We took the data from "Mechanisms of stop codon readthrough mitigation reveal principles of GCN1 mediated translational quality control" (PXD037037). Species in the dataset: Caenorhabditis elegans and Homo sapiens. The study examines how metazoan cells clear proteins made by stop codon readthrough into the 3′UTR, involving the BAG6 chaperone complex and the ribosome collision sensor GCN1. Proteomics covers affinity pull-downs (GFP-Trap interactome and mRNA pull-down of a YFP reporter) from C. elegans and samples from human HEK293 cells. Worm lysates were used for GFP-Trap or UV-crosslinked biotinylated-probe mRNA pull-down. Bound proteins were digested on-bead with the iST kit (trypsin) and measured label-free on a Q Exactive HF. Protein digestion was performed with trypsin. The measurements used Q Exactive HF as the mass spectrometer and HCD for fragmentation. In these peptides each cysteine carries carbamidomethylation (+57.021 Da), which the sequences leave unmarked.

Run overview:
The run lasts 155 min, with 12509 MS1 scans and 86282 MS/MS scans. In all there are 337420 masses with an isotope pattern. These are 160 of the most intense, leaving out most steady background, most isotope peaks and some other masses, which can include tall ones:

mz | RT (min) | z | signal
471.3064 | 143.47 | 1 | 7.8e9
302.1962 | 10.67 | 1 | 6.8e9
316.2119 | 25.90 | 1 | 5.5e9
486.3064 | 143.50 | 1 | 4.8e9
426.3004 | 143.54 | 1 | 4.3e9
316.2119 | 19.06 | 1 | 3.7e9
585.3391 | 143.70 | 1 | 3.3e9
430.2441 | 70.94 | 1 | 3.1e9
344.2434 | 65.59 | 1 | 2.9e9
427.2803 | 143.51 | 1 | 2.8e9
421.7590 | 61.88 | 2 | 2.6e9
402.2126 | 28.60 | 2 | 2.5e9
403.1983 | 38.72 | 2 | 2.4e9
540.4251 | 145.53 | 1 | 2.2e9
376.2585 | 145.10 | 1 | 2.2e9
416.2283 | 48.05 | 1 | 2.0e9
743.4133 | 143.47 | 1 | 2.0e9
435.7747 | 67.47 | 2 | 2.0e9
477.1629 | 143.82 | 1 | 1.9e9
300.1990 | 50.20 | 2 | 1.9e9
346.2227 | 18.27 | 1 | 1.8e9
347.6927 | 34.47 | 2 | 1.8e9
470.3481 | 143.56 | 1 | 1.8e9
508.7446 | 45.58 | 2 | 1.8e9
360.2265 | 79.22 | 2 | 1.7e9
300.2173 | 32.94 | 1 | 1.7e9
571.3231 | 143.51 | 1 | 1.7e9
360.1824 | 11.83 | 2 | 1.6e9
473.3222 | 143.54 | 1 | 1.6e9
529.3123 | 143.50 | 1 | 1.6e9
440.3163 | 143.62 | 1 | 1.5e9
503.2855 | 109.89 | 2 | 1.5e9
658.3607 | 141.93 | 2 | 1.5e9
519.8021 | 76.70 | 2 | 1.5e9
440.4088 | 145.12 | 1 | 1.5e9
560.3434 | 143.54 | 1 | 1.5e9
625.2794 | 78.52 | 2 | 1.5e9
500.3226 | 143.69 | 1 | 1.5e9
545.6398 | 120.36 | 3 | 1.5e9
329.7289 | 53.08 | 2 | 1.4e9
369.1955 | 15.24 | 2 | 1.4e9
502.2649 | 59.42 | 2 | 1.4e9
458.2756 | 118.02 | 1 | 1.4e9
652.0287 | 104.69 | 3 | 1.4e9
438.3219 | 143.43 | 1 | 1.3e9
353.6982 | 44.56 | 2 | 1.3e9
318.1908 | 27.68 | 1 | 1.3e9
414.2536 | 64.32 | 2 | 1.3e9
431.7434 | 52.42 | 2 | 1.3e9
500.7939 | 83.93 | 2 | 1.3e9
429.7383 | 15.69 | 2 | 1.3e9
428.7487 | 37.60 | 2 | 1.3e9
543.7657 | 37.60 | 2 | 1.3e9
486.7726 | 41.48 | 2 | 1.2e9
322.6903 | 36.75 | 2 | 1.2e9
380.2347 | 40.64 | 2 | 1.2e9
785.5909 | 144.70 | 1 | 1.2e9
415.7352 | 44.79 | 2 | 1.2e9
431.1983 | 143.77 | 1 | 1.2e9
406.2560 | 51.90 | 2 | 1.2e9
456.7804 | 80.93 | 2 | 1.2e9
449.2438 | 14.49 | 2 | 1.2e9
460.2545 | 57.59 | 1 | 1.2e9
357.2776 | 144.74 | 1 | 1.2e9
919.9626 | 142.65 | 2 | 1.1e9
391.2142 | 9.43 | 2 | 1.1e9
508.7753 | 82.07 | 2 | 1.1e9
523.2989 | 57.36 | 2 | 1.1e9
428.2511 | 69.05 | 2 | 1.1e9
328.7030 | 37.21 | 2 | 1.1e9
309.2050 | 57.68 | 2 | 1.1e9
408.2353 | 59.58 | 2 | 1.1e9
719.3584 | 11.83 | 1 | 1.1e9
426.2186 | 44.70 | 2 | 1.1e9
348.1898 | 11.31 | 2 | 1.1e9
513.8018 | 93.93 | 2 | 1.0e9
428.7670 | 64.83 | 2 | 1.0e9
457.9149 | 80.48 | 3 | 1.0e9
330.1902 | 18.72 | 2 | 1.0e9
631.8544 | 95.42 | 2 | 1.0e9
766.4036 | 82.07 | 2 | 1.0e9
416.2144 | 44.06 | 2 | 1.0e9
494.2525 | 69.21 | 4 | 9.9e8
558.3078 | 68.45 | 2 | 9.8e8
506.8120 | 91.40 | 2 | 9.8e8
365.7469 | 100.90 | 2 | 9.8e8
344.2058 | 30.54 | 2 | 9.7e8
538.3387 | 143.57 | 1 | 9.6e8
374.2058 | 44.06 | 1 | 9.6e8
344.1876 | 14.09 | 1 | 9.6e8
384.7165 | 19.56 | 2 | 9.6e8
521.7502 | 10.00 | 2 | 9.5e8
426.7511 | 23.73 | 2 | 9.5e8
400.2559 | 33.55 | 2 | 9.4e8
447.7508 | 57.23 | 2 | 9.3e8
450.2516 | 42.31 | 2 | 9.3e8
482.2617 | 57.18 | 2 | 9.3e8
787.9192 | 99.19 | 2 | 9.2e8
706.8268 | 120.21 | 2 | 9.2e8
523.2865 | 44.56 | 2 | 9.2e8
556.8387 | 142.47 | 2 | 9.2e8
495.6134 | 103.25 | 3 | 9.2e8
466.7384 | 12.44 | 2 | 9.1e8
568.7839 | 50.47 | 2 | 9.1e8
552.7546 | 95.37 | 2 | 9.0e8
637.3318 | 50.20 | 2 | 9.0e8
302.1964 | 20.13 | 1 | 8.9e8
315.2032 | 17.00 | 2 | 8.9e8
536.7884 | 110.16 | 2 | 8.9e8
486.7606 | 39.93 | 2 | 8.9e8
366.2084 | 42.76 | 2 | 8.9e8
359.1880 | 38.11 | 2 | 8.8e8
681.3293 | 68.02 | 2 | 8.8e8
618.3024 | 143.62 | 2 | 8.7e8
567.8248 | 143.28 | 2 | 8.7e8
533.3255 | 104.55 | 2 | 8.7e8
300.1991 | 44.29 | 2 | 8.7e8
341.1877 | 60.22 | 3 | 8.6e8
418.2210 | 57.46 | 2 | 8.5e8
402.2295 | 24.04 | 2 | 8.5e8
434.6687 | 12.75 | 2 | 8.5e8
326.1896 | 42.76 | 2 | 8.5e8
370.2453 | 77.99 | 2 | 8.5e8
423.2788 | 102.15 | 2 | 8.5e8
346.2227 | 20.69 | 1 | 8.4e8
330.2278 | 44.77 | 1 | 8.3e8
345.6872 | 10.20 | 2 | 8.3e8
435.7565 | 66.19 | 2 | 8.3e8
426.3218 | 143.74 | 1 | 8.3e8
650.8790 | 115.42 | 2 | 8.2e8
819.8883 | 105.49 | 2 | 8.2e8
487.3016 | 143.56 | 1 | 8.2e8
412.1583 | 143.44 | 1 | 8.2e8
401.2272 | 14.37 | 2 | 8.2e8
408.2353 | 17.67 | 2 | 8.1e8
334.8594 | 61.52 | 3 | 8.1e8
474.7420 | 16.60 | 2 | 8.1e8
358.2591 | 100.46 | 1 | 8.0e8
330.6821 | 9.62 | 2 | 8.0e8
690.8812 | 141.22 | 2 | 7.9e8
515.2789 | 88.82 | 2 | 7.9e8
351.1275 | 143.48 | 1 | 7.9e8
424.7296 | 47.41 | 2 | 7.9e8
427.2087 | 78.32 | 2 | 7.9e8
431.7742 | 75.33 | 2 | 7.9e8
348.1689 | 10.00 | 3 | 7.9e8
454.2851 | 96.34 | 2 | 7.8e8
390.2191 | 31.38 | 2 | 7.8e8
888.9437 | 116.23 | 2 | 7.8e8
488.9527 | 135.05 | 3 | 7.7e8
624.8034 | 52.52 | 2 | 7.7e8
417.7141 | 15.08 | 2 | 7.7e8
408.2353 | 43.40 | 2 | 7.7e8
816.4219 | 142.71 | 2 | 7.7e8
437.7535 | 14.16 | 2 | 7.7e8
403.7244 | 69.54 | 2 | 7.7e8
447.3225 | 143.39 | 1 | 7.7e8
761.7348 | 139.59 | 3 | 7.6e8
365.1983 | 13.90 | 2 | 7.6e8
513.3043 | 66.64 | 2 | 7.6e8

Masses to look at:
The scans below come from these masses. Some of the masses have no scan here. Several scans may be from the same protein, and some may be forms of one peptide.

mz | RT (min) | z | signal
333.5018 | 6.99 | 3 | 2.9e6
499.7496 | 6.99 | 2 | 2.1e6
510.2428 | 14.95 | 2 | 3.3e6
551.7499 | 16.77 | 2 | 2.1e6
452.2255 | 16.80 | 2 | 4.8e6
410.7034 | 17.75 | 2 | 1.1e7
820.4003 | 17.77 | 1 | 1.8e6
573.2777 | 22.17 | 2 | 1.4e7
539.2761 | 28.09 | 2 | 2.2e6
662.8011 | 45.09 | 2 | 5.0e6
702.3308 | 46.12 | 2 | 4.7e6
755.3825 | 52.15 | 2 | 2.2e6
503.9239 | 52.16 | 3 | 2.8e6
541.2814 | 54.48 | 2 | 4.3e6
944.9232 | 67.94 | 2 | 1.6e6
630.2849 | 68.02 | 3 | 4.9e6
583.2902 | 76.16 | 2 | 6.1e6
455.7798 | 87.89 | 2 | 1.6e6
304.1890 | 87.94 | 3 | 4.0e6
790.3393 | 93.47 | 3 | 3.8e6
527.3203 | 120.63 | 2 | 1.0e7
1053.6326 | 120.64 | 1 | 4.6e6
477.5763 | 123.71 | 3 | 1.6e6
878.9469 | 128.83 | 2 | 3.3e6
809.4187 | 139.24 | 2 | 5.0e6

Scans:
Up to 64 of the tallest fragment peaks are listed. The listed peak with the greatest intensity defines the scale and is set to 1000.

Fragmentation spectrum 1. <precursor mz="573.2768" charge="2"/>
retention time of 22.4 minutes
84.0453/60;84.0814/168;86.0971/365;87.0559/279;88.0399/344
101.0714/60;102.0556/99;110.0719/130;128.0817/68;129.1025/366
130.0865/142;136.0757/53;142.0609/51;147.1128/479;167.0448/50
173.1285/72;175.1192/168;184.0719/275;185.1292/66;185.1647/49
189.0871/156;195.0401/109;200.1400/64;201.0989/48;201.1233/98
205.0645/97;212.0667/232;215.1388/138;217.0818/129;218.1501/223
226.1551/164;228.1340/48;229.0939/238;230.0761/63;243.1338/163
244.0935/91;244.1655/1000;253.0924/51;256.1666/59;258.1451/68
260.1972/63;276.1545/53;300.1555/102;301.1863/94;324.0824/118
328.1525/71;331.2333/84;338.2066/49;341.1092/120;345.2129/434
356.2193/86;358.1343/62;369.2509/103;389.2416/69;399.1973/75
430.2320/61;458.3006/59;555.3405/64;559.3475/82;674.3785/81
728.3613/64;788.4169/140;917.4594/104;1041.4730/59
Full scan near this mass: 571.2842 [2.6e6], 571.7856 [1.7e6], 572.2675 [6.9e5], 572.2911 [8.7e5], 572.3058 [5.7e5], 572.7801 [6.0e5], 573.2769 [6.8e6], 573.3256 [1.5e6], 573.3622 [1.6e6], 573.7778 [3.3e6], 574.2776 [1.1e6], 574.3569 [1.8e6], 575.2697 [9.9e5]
Ranking: {"NNENDTITPK": "99%"}
Protein: C6 domain-containing protein (CELE_F08F1.4, A0A4V0IJ83)
Identified fragments: 147.11 [y1]; 244.17 [y2]; 345.21 [y3]; 458.30 [y4]; 559.35 [y5]; 674.38 [y6]; 788.42 [y7]; 917.46 [y8]; 229.09 [b2]; 358.13 [b3]; 129.10 [y1-H2O]; 130.09 [y1-NH3]; 226.16 [y2-H2O]; 212.07 [b2-NH3]; 341.11 [b3-NH3]; 87.06 [a1]; 201.10 [a2]; 189.09 [int(DT-CO)]; 215.14 [int(TI)]; 217.08 [int(DT)]; 230.08 [int(ND)]; 244.09 [int(NE)]; 84.05 [imm E-H2O]; 84.08 [imm K-NH3]; 86.10 [imm L/I]; 88.04 [imm D]; 102.06 [imm E]

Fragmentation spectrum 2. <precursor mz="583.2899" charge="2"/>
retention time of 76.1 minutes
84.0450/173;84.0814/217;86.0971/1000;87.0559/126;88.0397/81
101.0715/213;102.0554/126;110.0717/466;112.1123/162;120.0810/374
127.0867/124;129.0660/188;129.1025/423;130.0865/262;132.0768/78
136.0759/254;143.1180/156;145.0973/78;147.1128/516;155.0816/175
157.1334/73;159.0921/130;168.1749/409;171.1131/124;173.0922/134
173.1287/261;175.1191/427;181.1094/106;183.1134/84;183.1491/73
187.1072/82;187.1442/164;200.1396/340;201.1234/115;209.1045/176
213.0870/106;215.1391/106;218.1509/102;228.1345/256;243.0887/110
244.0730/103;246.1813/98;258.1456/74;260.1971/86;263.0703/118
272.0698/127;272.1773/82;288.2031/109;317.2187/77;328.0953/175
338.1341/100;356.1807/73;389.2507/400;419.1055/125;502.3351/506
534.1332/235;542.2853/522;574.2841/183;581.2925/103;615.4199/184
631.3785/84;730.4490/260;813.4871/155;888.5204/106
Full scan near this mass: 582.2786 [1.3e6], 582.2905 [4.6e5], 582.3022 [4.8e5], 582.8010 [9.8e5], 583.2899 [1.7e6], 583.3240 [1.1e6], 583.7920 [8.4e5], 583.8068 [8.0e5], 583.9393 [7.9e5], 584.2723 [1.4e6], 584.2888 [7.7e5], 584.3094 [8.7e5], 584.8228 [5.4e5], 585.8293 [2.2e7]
Ranking: {"QCM(+15.99)DIITIR": "99%"}
Protein: C6 domain-containing protein (CELE_F08F1.4, A0A4V0IJ83)
Identified fragments: 175.12 [y1]; 288.20 [y2]; 389.25 [y3]; 502.34 [y4]; 615.42 [y5]; 730.45 [y6]; 813.49 [y7-CH4SO]; 272.07 [b2-NH3]; 419.11 [b3-NH3]; 534.13 [b4-NH3]; 101.07 [a1]; 574.28 [precursor-H2O++]; 84.05 [imm Q-NH3]; 86.10 [imm L/I]; 88.04 [imm D]

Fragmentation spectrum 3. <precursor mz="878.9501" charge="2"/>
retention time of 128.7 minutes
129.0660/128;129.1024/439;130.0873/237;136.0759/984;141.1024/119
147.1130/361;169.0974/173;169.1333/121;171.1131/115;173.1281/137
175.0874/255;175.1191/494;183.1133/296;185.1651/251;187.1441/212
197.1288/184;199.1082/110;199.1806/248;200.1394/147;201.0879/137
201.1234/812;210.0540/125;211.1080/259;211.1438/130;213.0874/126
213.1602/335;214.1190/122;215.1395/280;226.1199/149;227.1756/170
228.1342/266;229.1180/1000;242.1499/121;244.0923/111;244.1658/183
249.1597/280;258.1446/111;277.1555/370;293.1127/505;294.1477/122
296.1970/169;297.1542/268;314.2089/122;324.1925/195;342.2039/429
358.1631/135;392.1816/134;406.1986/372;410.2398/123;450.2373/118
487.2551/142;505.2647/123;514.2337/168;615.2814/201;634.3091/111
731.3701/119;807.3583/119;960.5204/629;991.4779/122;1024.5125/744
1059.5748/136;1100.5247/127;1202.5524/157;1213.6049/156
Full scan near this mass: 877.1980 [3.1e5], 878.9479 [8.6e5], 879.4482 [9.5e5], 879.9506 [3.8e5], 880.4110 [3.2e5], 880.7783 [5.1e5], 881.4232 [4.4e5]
Ranking: {"EVLYEVPAQLTGYM(+15.99)K": "99%"}
Protein: Nicotinic receptor-associated protein 1 (nra-1, Q9XUB9)
Identified fragments: 147.11 [y1]; 294.15 [y2]; 514.23 [y4]; 615.28 [y5]; 1024.51 [y9]; 229.12 [b2]; 342.20 [b3]; 505.26 [b4]; 634.31 [b5]; 129.10 [y1-H2O]; 130.09 [y1-NH3]; 450.24 [y4-CH4SO]; 960.52 [y9-CH4SO]; 211.11 [b2-H2O]; 324.19 [b3-H2O]; 487.26 [b4-H2O]; 201.12 [a2]; 314.21 [a3]; 297.15 [int(PAQ)]; 392.18 [int(YEV)]; 406.20 [int(LYE)]; 410.24 [int(PAQL)]; 136.08 [imm Y]

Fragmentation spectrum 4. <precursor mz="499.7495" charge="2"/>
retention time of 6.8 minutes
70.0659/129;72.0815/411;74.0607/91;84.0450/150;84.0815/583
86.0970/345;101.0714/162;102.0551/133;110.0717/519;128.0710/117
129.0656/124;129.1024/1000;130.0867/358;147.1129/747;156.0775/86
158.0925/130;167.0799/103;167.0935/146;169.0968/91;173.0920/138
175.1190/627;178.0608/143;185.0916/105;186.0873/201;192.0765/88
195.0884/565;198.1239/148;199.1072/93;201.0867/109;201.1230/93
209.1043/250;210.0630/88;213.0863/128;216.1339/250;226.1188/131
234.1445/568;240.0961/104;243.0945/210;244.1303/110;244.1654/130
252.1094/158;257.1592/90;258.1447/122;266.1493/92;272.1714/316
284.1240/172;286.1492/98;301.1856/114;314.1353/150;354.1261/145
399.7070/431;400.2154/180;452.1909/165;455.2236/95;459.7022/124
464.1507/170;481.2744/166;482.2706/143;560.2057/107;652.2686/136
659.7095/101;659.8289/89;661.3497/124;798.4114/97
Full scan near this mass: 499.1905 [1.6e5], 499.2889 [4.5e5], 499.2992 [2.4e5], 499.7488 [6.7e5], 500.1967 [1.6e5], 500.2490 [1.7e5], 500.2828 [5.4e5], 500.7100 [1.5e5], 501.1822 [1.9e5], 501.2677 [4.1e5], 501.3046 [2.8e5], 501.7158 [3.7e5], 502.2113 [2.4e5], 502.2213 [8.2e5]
Ranking: {"AEHNAEISK": "99%"}
Protein: Protein containing ALS2cr12 (ALS2CR12) signature (pals-32, O16898)
Identified fragments: 147.11 [y1]; 234.14 [y2]; 661.35 [y6]; 798.41 [y7]; 399.71 [y7++]; 201.09 [b2]; 452.19 [b4]; 652.27 [b6]; 129.10 [y1-H2O]; 130.09 [y1-NH3]; 216.13 [y2-H2O]; 455.22 [y8-H2O++]; 173.09 [a2]; 84.05 [imm E-H2O]; 84.08 [imm K-NH3]; 86.10 [imm L/I]; 102.06 [imm E]; 110.07 [imm H]

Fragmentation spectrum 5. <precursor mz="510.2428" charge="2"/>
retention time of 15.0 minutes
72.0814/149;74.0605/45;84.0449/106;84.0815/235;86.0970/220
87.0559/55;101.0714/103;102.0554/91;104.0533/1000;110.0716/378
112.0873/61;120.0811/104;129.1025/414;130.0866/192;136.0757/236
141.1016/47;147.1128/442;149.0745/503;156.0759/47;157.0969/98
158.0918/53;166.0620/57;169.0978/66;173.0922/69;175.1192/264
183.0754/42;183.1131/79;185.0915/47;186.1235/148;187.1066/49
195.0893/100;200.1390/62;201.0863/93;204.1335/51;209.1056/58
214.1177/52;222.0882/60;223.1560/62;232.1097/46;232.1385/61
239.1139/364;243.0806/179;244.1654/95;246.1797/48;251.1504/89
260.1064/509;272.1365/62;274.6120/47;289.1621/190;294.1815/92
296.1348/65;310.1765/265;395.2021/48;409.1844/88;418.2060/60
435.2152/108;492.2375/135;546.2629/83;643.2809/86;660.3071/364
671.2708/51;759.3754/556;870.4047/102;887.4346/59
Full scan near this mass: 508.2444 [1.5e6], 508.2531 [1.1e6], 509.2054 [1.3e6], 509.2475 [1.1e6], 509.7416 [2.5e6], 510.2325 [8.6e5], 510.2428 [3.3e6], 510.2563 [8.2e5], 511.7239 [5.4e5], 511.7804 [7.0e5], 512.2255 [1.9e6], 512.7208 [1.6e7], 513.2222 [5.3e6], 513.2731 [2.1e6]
Ranking: {"MQVNQENR selected as M+1": "99%"}
Protein: Dolichyl-diphosphooligosaccharide--protein glycosyltransferase subunit dad-1 (dad-1, P52872)
Identified fragments: 175.12 [y1]; 289.16 [y2]; 418.21 [y3]; 546.26 [y4]; 660.31 [y5]; 759.38 [y6]; 887.43 [y7]; 260.11 [b2]; 158.09 [y1-NH3]; 272.14 [y2-NH3]; 643.28 [y5-NH3]; 870.40 [y7-NH3]; 435.22 [y7-H2O++]; 243.08 [b2-NH3]; 232.11 [a2]; 72.08 [imm V]; 84.04 [imm E-H2O]; 87.06 [imm N]; 101.07 [imm Q]; 102.06 [imm E]; 104.05 [imm M]; 112.09 [imm R-NH3]

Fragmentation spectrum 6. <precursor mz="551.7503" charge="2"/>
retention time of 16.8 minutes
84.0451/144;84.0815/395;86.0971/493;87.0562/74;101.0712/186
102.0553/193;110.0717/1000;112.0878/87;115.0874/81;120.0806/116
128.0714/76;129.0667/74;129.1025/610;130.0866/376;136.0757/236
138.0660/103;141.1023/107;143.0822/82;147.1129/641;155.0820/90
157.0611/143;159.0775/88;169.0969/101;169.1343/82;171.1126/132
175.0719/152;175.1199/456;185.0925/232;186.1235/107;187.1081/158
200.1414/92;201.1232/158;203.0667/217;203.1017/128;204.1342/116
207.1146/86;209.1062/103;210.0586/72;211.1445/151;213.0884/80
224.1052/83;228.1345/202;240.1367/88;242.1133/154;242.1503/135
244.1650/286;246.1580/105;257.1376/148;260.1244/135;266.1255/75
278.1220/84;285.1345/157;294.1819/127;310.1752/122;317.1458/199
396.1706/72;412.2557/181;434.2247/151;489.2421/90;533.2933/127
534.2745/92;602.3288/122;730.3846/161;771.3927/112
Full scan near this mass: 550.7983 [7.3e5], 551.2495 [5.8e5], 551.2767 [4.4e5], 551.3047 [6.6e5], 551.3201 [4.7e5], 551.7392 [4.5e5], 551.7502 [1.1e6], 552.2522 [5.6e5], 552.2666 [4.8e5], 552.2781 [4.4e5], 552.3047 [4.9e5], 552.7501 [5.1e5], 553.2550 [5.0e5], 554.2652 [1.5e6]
Ranking: {"SDETEEPAPK": "99%"}
Protein: RRM domain-containing protein (rbd-1, Q9XU67)
Identified fragments: 147.11 [y1]; 244.17 [y2]; 412.26 [y4]; 771.39 [y7]; 203.07 [b2]; 129.10 [y1-H2O]; 130.09 [y1-NH3]; 175.07 [a2]; 84.05 [imm E-H2O]; 84.08 [imm K-NH3]; 102.06 [imm E]

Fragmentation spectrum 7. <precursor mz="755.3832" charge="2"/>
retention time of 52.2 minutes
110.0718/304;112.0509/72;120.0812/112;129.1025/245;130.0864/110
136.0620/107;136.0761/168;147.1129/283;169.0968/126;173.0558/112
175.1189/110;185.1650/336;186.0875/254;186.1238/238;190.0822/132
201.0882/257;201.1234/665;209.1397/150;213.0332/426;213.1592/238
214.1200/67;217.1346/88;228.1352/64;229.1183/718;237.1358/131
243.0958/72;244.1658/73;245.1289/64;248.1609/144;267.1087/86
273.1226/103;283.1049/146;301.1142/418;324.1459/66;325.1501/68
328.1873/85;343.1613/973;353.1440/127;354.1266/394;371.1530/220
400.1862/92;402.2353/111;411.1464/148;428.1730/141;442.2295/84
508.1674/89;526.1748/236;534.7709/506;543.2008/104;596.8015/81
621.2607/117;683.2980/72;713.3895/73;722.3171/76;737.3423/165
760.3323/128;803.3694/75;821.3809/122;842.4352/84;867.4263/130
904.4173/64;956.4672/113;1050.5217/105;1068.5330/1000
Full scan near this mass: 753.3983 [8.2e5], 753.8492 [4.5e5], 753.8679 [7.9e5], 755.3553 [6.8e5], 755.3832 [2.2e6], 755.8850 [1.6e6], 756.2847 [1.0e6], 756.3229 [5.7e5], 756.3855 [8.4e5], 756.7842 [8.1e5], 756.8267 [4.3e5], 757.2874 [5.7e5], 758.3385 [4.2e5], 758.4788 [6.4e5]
Ranking: {"DLNVPEEHQTVTK": "99%"}
Protein: Ubiquitin carboxyl-terminal hydrolase cyk-3 (cyk-3, Q8WT44)
Identified fragments: 147.11 [y1]; 248.16 [y2]; 713.39 [y6]; 842.44 [y7]; 1068.53 [y9]; 534.77 [y9++]; 229.12 [b2]; 343.16 [b3]; 442.23 [b4]; 129.10 [y1-H2O]; 130.09 [y1-NH3]; 1050.52 [y9-H2O]; 325.15 [b3-H2O]; 201.12 [a2]; 186.12 [int(NV-CO)]; 214.12 [int(NV)]; 228.14 [int(LN)]; 267.11 [int(EH)]; 621.26 [int(PEEHQ)]; 110.07 [imm H]

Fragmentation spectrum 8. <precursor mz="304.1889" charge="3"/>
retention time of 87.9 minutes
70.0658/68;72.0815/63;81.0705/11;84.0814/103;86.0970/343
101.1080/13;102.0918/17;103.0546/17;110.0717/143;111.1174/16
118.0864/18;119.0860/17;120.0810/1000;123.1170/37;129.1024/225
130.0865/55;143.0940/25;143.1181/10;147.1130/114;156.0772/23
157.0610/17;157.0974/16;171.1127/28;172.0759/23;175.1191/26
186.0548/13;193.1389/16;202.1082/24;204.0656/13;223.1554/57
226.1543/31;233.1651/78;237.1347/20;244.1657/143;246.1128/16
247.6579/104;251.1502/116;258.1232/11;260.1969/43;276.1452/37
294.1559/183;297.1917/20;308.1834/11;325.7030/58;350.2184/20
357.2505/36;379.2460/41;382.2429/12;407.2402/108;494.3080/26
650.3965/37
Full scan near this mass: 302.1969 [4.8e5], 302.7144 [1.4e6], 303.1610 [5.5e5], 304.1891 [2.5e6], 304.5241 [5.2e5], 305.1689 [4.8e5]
Ranking: {"FLGVHLPK": "99%"}
Protein: Protein containing ALS2cr12 (ALS2CR12) signature (pals-32, O16898)
Identified fragments: 147.11 [y1]; 244.17 [y2]; 357.25 [y3]; 494.31 [y4]; 247.66 [y4++]; 297.19 [y5++]; 650.40 [y6]; 325.70 [y6++]; 382.24 [y7++]; 129.10 [y1-H2O]; 130.09 [y1-NH3]; 226.15 [y2-H2O]; 233.17 [a2]; 143.12 [int(LG-CO)]; 157.10 [int(GV)]; 171.11 [int(LG)]; 223.16 [int(HL-CO)]; 237.13 [int(VH)]; 251.15 [int(HL)]; 294.16 [int(GVH)]; 350.22 [int(VHL)]; 407.24 [int(LGVH)]; 70.07 [imm P]; 72.08 [imm V]; 84.08 [imm K-NH3]; 86.10 [imm L/I]; 101.11 [imm K]; 110.07 [imm H]; 120.08 [imm F]

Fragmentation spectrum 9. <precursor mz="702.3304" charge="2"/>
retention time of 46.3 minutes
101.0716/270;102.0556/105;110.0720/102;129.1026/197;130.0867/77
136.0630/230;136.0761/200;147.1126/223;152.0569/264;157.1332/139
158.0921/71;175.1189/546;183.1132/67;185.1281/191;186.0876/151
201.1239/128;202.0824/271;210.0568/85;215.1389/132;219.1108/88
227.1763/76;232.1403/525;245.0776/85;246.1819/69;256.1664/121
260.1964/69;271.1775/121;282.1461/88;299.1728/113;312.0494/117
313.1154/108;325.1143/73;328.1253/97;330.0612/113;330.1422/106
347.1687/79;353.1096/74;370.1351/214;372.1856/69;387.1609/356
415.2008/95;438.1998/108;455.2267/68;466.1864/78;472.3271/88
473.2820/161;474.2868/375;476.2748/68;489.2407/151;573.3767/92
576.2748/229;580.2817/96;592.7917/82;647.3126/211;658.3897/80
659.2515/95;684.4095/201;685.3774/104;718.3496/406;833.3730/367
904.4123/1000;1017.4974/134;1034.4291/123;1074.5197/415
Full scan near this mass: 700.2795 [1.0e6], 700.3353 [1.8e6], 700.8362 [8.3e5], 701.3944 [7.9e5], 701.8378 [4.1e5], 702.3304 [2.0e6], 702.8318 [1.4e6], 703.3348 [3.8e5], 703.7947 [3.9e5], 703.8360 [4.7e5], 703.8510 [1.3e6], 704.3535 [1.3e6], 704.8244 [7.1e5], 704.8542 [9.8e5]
Ranking: {"SNQGIADAASAADGR": "99%"}
Protein: Protein containing ALS2cr12 (ALS2CR12) signature (pals-32, O16898)
Identified fragments: 175.12 [y1]; 232.14 [y2]; 347.17 [y3]; 489.24 [y5]; 576.27 [y6]; 647.31 [y7]; 718.35 [y8]; 833.37 [y9]; 904.41 [y10]; 1017.50 [y11]; 1074.52 [y12]; 202.08 [b2]; 330.14 [b3]; 387.16 [b4]; 158.09 [y1-NH3]; 592.79 [y13-H2O++]; 313.12 [b3-NH3]; 370.14 [b4-NH3]; 157.13 [int(IA-CO)]; 185.13 [int(IA)]; 186.09 [int(QG)]; 299.17 [int(QGI)]; 101.07 [imm Q]

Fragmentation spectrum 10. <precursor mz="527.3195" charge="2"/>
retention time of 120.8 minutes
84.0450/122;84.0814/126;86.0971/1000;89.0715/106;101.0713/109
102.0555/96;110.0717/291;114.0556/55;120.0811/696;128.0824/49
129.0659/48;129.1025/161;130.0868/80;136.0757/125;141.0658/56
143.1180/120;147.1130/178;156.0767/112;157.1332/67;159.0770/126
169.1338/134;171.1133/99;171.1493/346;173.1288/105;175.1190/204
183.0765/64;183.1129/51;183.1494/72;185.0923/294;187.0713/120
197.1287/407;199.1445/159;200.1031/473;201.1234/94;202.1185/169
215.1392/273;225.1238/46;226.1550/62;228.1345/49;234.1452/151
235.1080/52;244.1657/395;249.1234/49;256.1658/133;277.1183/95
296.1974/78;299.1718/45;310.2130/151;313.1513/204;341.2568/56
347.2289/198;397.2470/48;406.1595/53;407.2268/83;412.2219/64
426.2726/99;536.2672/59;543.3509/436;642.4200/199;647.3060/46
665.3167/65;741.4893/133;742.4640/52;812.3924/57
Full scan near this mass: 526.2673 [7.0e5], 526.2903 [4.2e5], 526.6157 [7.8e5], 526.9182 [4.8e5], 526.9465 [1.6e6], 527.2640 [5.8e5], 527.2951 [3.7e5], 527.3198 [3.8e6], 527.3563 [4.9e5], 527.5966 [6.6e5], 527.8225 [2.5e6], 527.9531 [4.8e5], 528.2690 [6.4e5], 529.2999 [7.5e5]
Ranking: {"(+42.01)-AAQVVPVLSK": "99%"}
Protein: Dolichyl-diphosphooligosaccharide--protein glycosyltransferase subunit dad-1 (dad-1, P52872)
Identified fragments: 147.11 [y1]; 234.15 [y2]; 347.23 [y3]; 543.35 [y5]; 642.42 [y6]; 741.49 [y7]; 114.06 [b1]; 185.09 [b2]; 313.15 [b3]; 412.22 [b4]; 129.10 [y1-H2O]; 130.09 [y1-NH3]; 426.27 [y8-H2O++]; 296.20 [int(VVP)]; 299.17 [int(AQV)]; 310.21 [int(PVL)]; 397.25 [int(PVLS)]; 84.05 [imm Q-NH3]; 84.08 [imm K-NH3]; 86.10 [imm L/I]; 101.07 [imm Q]

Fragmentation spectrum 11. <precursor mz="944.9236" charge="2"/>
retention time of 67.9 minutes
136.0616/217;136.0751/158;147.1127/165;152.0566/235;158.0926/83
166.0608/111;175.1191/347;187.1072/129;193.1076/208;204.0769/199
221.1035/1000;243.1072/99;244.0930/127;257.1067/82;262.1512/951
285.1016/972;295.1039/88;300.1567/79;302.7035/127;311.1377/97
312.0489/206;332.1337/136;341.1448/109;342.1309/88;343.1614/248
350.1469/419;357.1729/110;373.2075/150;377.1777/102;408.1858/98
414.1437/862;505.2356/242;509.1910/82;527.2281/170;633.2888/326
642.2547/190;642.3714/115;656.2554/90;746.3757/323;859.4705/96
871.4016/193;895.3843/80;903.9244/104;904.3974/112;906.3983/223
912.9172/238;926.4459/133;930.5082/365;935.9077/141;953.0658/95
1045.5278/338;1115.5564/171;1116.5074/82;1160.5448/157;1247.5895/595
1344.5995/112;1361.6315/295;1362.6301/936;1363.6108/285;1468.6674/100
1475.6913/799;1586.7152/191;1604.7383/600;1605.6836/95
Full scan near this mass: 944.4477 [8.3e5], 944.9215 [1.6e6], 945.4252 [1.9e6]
Ranking: {"M(+15.99)HELDSDDALLQQDSR": "99%"}
Protein: Nicotinic receptor-associated protein 1 (nra-1, Q9XUB9)
Identified fragments: 175.12 [y1]; 262.15 [y2]; 377.18 [y3]; 505.24 [y4]; 633.29 [y5]; 746.38 [y6]; 859.47 [y7]; 930.51 [y8]; 1045.53 [y9]; 1160.54 [y10]; 1247.59 [y11]; 1475.69 [y13]; 1604.74 [y14]; 871.40 [y15++]; 285.10 [b2]; 414.14 [b3]; 527.23 [b4]; 642.25 [b5]; 158.09 [y1-NH3]; 1344.60 [y12-H2O]; 1586.72 [y14-H2O]; 221.10 [b2-CH4SO]; 350.15 [b3-CH4SO]; 257.11 [a2]; 912.92 [precursor-CH4SO++]; 935.91 [precursor-H2O++]; 244.09 [int(QD)]; 300.16 [int(DAL)]

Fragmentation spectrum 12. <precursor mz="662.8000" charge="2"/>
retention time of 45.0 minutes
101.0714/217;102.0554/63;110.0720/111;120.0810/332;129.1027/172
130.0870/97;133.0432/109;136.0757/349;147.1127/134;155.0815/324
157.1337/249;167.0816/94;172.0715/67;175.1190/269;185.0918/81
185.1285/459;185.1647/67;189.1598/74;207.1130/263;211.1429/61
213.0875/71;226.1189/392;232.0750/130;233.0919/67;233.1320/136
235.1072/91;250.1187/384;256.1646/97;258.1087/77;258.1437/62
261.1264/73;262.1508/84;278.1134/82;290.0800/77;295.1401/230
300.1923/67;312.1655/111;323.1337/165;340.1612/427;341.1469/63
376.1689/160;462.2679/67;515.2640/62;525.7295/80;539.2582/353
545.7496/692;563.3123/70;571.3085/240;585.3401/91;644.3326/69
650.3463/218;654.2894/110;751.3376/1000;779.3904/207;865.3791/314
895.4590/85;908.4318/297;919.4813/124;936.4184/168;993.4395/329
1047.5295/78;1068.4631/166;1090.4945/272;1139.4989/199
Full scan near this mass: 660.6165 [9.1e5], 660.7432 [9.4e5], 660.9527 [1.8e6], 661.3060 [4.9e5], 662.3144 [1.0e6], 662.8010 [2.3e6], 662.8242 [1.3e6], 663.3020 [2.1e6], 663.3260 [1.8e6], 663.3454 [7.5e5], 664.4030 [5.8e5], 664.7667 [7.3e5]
Ranking: {"FSPGANPDYSNR": "99%"}
Protein: RNA-binding protein 6 (CELE_F53B3.6, Q20711)
Identified fragments: 175.12 [y1]; 539.26 [y4]; 654.29 [y5]; 751.34 [y6]; 376.17 [y6++]; 865.38 [y7]; 936.42 [y8]; 993.44 [y9]; 1090.49 [y10]; 545.75 [y10++]; 235.11 [b2]; 207.11 [a2]; 226.12 [int(PGA)]; 340.16 [int(PGAN)]; 120.08 [imm F]; 136.08 [imm Y]

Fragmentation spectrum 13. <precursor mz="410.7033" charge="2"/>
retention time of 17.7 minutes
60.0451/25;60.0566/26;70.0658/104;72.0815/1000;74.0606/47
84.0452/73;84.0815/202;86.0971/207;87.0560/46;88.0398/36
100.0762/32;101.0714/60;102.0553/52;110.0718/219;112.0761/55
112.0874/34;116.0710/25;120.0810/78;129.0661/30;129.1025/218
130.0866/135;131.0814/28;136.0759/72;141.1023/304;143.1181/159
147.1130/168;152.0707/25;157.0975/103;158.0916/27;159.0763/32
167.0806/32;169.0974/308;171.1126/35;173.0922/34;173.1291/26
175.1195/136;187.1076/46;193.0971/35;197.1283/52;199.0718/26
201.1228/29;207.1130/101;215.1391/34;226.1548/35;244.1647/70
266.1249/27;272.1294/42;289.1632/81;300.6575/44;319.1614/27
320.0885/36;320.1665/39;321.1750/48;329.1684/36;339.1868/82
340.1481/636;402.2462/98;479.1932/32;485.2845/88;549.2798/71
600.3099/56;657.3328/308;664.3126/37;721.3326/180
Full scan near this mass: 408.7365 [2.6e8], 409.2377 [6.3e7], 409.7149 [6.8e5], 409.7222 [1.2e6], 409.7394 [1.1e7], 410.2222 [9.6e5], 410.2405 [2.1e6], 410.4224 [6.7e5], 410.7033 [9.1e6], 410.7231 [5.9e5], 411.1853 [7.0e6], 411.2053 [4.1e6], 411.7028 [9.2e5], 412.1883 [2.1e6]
Ranking: {"VGDM(+15.99)INR": "99%"}
Protein: Eukaryotic initiation factor 4A (inf-1, P27639)
Identified fragments: 175.12 [y1]; 289.16 [y2]; 402.25 [y3]; 549.28 [y4]; 664.31 [y5]; 721.33 [y6]; 157.10 [b2]; 272.13 [b3]; 158.09 [y1-NH3]; 485.28 [y4-CH4SO]; 600.31 [y5-CH4SO]; 657.33 [y6-CH4SO]; 129.10 [a2]; 72.08 [imm V]; 86.10 [imm L/I]; 87.06 [imm N]; 88.04 [imm D]; 112.09 [imm R-NH3]

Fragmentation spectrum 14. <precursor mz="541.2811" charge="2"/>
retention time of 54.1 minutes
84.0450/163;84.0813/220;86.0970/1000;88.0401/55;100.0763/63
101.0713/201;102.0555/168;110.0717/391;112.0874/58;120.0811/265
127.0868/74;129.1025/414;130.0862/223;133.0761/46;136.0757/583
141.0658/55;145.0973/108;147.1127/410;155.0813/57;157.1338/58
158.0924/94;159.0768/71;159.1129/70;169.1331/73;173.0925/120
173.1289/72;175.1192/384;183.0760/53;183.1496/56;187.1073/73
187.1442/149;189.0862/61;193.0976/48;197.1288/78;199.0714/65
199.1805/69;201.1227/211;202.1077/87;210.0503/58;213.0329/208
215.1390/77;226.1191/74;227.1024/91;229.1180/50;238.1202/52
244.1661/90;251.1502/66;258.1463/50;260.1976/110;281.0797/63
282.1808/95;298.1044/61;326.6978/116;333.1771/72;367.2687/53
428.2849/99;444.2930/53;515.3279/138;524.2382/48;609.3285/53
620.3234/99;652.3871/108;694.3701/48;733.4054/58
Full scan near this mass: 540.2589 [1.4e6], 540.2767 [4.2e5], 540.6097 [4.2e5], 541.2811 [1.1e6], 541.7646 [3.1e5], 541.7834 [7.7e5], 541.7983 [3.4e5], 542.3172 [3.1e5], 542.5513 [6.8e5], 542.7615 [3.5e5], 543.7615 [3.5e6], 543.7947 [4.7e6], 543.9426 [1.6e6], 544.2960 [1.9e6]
Ranking: {"YGQISDASLK": "90%"}
Protein: RRM domain-containing protein (rbd-1, Q9XU67)
Identified fragments: 147.11 [y1]; 260.20 [y2]; 620.32 [y6]; 733.41 [y7]; 129.10 [y1-H2O]; 130.09 [y1-NH3]; 258.15 [y5-H2O++]; 193.10 [a2]; 84.05 [imm Q-NH3]; 84.08 [imm K-NH3]; 86.10 [imm L/I]; 88.04 [imm D]; 101.07 [imm Q]; 136.08 [imm Y]

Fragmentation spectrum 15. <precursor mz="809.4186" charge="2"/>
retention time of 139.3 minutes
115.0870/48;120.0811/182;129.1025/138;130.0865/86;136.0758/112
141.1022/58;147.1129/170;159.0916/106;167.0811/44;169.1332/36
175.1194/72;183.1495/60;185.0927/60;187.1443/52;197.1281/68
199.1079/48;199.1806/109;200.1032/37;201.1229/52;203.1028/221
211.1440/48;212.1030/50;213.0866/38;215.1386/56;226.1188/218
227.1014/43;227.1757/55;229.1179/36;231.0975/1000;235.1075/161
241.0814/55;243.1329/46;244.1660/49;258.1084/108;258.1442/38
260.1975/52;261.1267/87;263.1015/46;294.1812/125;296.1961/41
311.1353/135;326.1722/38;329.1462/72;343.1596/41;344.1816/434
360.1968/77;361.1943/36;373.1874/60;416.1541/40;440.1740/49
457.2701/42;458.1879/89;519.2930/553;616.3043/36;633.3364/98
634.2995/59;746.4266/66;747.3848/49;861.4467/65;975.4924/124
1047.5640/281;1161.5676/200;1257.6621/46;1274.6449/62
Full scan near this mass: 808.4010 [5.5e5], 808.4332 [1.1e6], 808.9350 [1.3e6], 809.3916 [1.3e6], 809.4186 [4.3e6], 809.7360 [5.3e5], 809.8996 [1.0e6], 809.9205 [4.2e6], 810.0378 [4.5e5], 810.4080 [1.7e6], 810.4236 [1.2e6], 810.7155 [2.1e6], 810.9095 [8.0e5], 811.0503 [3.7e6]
Ranking: {"TEIIWNDLNPQFK": "99%"}
Protein: a variant or close relative of Nicotinic receptor-associated protein 1 (nra-1, Q9XUB9)
Identified fragments: 147.11 [y1]; 294.18 [y2]; 519.29 [y4]; 633.34 [y5]; 746.43 [y6]; 861.45 [y7]; 975.49 [y8]; 1161.57 [y9]; 1274.64 [y10]; 231.10 [b2]; 344.18 [b3]; 457.27 [b4]; 129.10 [y1-H2O]; 130.09 [y1-NH3]; 616.30 [y5-NH3]; 213.09 [b2-H2O]; 326.17 [b3-H2O]; 203.10 [a2]; 199.18 [int(II-CO)]; 201.12 [int(DL-CO)]; 212.10 [int(NP)]; 215.14 [int(EI-CO)]; 226.12 [int(PQ)]; 227.18 [int(II)]; 229.12 [int(DL)]; 243.13 [int(EI)]; 343.16 [int(NDL)]; 373.19 [int(PQF)]; 416.15 [int(WND)]; 120.08 [imm F]; 159.09 [imm W]

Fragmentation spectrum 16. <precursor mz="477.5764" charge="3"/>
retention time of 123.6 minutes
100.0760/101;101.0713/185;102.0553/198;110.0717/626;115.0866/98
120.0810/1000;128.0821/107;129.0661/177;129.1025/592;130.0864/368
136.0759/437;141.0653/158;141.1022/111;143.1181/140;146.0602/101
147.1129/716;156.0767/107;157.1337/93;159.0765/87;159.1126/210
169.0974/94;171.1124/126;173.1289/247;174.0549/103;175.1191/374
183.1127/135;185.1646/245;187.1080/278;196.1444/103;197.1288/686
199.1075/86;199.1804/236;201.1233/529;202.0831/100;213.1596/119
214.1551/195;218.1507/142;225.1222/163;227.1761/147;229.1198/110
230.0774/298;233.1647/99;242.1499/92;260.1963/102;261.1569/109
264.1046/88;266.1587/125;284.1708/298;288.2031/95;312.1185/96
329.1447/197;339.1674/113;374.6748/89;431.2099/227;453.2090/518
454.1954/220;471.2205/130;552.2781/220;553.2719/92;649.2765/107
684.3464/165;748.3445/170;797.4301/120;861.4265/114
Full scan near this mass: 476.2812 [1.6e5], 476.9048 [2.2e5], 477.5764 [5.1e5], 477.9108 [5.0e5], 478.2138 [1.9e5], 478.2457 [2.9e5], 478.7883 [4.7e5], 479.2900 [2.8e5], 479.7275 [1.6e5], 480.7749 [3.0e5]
Ranking: {"QLNDVLVW(+31.99)M(+15.99)HK": "90%"}
Protein: legumain (lgmn-1, G5EBF4)
Identified fragments: 147.11 [y1]; 284.17 [y2]; 431.21 [y3]; 649.28 [y4]; 748.34 [y5]; 374.67 [y5++]; 861.43 [y6]; 242.15 [b2]; 471.22 [b4]; 129.10 [y1-H2O]; 130.09 [y1-NH3]; 266.16 [y2-H2O]; 684.35 [y5-CH4SO]; 797.43 [y6-CH4SO]; 225.12 [b2-NH3]; 339.17 [b3-NH3]; 453.21 [b4-H2O]; 454.20 [b4-NH3]; 552.28 [b5-H2O]; 101.07 [a1]; 214.16 [a2]; 329.14 [int(NDV)]; 110.07 [imm H]

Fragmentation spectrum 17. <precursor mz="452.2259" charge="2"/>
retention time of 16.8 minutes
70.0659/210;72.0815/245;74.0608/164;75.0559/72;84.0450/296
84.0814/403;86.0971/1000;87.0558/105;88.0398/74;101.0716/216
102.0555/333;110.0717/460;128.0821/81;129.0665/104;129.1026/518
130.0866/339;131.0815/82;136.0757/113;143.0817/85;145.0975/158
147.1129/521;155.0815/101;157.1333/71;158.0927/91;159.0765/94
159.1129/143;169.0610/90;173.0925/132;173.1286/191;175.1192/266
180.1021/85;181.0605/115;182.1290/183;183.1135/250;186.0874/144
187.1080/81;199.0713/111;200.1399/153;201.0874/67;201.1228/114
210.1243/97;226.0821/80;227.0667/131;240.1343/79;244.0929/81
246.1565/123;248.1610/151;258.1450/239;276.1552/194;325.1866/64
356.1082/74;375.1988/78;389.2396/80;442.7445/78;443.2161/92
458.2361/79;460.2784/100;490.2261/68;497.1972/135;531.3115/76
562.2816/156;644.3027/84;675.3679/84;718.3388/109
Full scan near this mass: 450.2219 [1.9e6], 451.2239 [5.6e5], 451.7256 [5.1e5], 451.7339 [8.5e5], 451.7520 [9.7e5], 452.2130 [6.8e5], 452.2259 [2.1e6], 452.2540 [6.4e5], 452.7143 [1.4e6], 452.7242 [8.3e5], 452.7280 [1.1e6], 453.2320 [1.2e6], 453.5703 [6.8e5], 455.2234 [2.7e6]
Ranking: {"QDEAAIEK": "99%"}
Protein: Protein containing ALS2cr12 (ALS2CR12) signature (pals-32, O16898)
Identified fragments: 147.11 [y1]; 276.16 [y2]; 389.24 [y3]; 460.28 [y4]; 531.31 [y5]; 244.09 [b2]; 129.10 [y1-H2O]; 130.09 [y1-NH3]; 258.15 [y2-H2O]; 226.08 [b2-H2O]; 227.07 [b2-NH3]; 356.11 [b3-NH3]; 497.20 [b5-H2O]; 101.07 [a1]; 443.22 [precursor-H2O++]; 84.05 [imm E-H2O]; 84.08 [imm K-NH3]; 86.10 [imm L/I]; 88.04 [imm D]; 102.06 [imm E]

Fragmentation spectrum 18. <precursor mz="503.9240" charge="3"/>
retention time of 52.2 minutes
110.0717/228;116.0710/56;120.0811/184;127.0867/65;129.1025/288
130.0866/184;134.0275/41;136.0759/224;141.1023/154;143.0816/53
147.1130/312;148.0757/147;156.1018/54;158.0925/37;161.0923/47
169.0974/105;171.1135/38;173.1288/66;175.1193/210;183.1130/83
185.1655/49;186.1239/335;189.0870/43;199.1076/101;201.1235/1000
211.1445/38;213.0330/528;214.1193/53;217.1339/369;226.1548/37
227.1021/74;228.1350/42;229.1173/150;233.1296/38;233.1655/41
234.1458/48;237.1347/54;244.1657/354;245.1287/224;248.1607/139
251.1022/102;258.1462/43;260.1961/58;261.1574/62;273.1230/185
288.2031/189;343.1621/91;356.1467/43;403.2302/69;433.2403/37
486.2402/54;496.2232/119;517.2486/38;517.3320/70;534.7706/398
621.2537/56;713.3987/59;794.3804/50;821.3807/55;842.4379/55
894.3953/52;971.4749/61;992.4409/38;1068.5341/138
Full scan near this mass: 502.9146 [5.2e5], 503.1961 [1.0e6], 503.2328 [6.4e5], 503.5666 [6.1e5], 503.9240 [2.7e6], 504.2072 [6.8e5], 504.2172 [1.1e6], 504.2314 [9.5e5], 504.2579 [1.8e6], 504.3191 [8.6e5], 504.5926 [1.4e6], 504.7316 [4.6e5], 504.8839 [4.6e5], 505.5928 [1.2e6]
The same neutral mass as scan 7, at another charge and at about the same time. Shared peaks include scan 7's b2, b3, y1, y2, y6, y7, y9 and y9++.
Ranking: {"DLNVPEEHQTVTK": "99%"}
Protein: Ubiquitin carboxyl-terminal hydrolase cyk-3 (cyk-3, Q8WT44)
Identified fragments: 147.11 [y1]; 248.16 [y2]; 713.40 [y6]; 842.44 [y7]; 971.47 [y8]; 486.24 [y8++]; 1068.53 [y9]; 534.77 [y9++]; 229.12 [b2]; 343.16 [b3]; 129.10 [y1-H2O]; 130.09 [y1-NH3]; 116.07 [y2-NH3++]; 201.12 [a2]; 356.15 [int(PEE)]; 110.07 [imm H]

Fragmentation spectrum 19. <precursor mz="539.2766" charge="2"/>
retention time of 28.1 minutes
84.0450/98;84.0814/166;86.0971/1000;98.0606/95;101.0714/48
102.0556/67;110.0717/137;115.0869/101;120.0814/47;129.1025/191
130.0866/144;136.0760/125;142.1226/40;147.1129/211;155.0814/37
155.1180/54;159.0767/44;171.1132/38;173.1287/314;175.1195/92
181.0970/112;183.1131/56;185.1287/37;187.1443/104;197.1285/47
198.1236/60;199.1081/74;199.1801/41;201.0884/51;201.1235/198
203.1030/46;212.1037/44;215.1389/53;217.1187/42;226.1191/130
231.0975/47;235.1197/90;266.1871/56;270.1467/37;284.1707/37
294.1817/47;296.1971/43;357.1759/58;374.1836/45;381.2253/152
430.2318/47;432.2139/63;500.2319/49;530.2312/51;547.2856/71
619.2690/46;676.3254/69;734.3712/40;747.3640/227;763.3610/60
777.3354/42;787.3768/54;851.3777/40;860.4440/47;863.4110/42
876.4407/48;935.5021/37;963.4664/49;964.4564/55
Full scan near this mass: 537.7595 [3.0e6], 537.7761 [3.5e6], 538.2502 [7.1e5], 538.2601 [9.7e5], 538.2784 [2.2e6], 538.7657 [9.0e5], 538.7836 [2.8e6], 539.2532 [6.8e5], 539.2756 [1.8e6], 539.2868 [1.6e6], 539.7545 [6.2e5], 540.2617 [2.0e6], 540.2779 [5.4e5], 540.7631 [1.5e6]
Ranking: {"ITEASDNLSK": "70%"}
Protein: RING finger protein nhl-1 (nhl-1, Q03601), if the peptide is right
Identified fragments: 147.11 [y1]; 734.37 [y7]; 863.41 [y8]; 432.21 [y8++]; 964.46 [y9]; 215.14 [b2]; 129.10 [y1-H2O]; 130.09 [y1-NH3]; 217.12 [y2-NH3]; 197.13 [b2-H2O]; 187.14 [a2]; 84.05 [imm E-H2O]; 84.08 [imm K-NH3]; 86.10 [imm L/I]; 102.06 [imm E]

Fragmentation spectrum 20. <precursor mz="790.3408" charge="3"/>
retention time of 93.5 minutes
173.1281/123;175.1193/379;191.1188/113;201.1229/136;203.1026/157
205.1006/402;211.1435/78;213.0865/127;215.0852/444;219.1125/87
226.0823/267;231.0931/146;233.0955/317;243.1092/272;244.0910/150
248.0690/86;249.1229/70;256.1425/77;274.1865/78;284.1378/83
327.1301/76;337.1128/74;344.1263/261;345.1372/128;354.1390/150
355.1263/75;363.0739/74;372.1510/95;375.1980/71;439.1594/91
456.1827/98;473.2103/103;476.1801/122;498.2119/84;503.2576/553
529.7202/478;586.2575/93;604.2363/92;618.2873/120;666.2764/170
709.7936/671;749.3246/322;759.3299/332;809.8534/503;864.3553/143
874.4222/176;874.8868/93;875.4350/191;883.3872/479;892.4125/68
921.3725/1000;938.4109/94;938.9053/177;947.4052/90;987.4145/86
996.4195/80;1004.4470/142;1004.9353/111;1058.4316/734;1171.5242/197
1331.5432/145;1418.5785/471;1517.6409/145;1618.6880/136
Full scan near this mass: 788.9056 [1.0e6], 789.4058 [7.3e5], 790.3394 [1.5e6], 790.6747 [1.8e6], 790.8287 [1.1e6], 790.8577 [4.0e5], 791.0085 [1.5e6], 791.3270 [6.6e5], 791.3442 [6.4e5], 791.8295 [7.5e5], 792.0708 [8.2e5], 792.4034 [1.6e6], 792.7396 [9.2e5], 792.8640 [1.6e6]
Ranking: {"MTENQFTVSCLHGDMDQAER": "99%"}
Protein: Eukaryotic initiation factor 4A (inf-1, P27639)
Identified fragments: 175.12 [y1]; 375.20 [y3]; 503.26 [y4]; 618.29 [y5]; 749.32 [y6]; 864.36 [y7]; 921.37 [y8]; 1058.43 [y9]; 529.72 [y9++]; 1171.52 [y10]; 586.26 [y10++]; 1331.54 [y11]; 666.28 [y11++]; 1418.58 [y12]; 709.79 [y12++]; 1517.64 [y13]; 759.33 [y13++]; 1618.69 [y14]; 809.85 [y14++]; 883.39 [y15++]; 947.41 [y16++]; 1004.45 [y17++]; 233.10 [b2]; 476.18 [b4]; 604.24 [b5]; 938.41 [y16-H2O++]; 938.91 [y16-NH3++]; 215.09 [b2-H2O]; 344.13 [b3-H2O]; 205.10 [a2]; 173.13 [int(TV-CO)]; 201.12 [int(TV)]; 226.08 [int(EN-H2O)]; 243.11 [int(NQ)]; 244.09 [int(EN)]; 248.07 [int(SC)]; 249.12 [int(FT)]; 354.14 [int(ENQ-H2O)]; 372.15 [int(ENQ)]; 498.21 [int(SCLH)]

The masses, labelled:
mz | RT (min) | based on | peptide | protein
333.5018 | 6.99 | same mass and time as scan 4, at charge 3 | AEHNAEISK | pals-32
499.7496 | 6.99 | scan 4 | AEHNAEISK | pals-32
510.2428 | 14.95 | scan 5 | MQVNQENR selected as M+1 | dad-1
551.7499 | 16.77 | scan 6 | SDETEEPAPK | rbd-1
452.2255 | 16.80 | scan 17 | QDEAAIEK | pals-32
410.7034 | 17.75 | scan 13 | VGDM(+15.99)INR | inf-1
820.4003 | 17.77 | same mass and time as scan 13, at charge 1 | VGDM(+15.99)INR | inf-1
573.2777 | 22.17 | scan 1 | NNENDTITPK | C6 domain-containing protein (A0A4V0IJ83)
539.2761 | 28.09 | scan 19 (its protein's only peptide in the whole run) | ITEASDNLSK (uncertain) | nhl-1, if the peptide is right (rests on one peptide)
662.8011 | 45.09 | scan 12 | FSPGANPDYSNR | RNA-binding protein 6 (Q20711)
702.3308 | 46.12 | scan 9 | SNQGIADAASAADGR | pals-32
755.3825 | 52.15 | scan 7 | DLNVPEEHQTVTK | cyk-3
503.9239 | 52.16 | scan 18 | DLNVPEEHQTVTK | cyk-3
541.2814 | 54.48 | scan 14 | YGQISDASLK | rbd-1
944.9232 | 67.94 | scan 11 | M(+15.99)HELDSDDALLQQDSR | nra-1
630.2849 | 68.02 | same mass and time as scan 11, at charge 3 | M(+15.99)HELDSDDALLQQDSR | nra-1
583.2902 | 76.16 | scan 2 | QCM(+15.99)DIITIR | C6 domain-containing protein (A0A4V0IJ83)
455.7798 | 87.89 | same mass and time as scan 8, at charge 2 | FLGVHLPK | pals-32
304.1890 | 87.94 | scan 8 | FLGVHLPK | pals-32
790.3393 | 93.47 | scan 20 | MTENQFTVSCLHGDMDQAER | inf-1
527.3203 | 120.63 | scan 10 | (+42.01)-AAQVVPVLSK | dad-1
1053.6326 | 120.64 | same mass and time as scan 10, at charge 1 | (+42.01)-AAQVVPVLSK | dad-1
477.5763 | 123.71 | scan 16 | QLNDVLVW(+31.99)M(+15.99)HK | lgmn-1
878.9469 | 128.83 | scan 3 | EVLYEVPAQLTGYM(+15.99)K | nra-1
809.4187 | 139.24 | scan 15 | TEIIWNDLNPQFK | a variant or close relative of nra-1

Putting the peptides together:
- Scans 1 and 2: 2 peptides of C6 domain-containing protein (CELE_F08F1.4, A0A4V0IJ83). These scans cover residues 27-45 of its 116 residues.
- Scans 3, 11 and 15: 3 peptides of Nicotinic receptor-associated protein 1 (nra-1, Q9XUB9) or of its close relatives.
- Scans 4, 8, 9 and 17: 4 peptides of Protein containing ALS2cr12 (ALS2CR12) signature (pals-32, O16898). These scans cover residues 32-46, 114-122, 319-326 and 331-338 of its 380 residues.
- Scans 5 and 10: 2 peptides of Dolichyl-diphosphooligosaccharide--protein glycosyltransferase subunit dad-1 (dad-1, P52872). These scans cover residues 2-11 and 75-82 of its 113 residues.
- Scans 6 and 14: 2 peptides of RRM domain-containing protein (rbd-1, Q9XU67). These scans cover residues 26-35 and 115-124 of its 872 residues.
- Scans 13 and 20: 2 peptides of Eukaryotic initiation factor 4A (inf-1, P27639). These scans cover residues 158-164 and 288-307 of its 402 residues.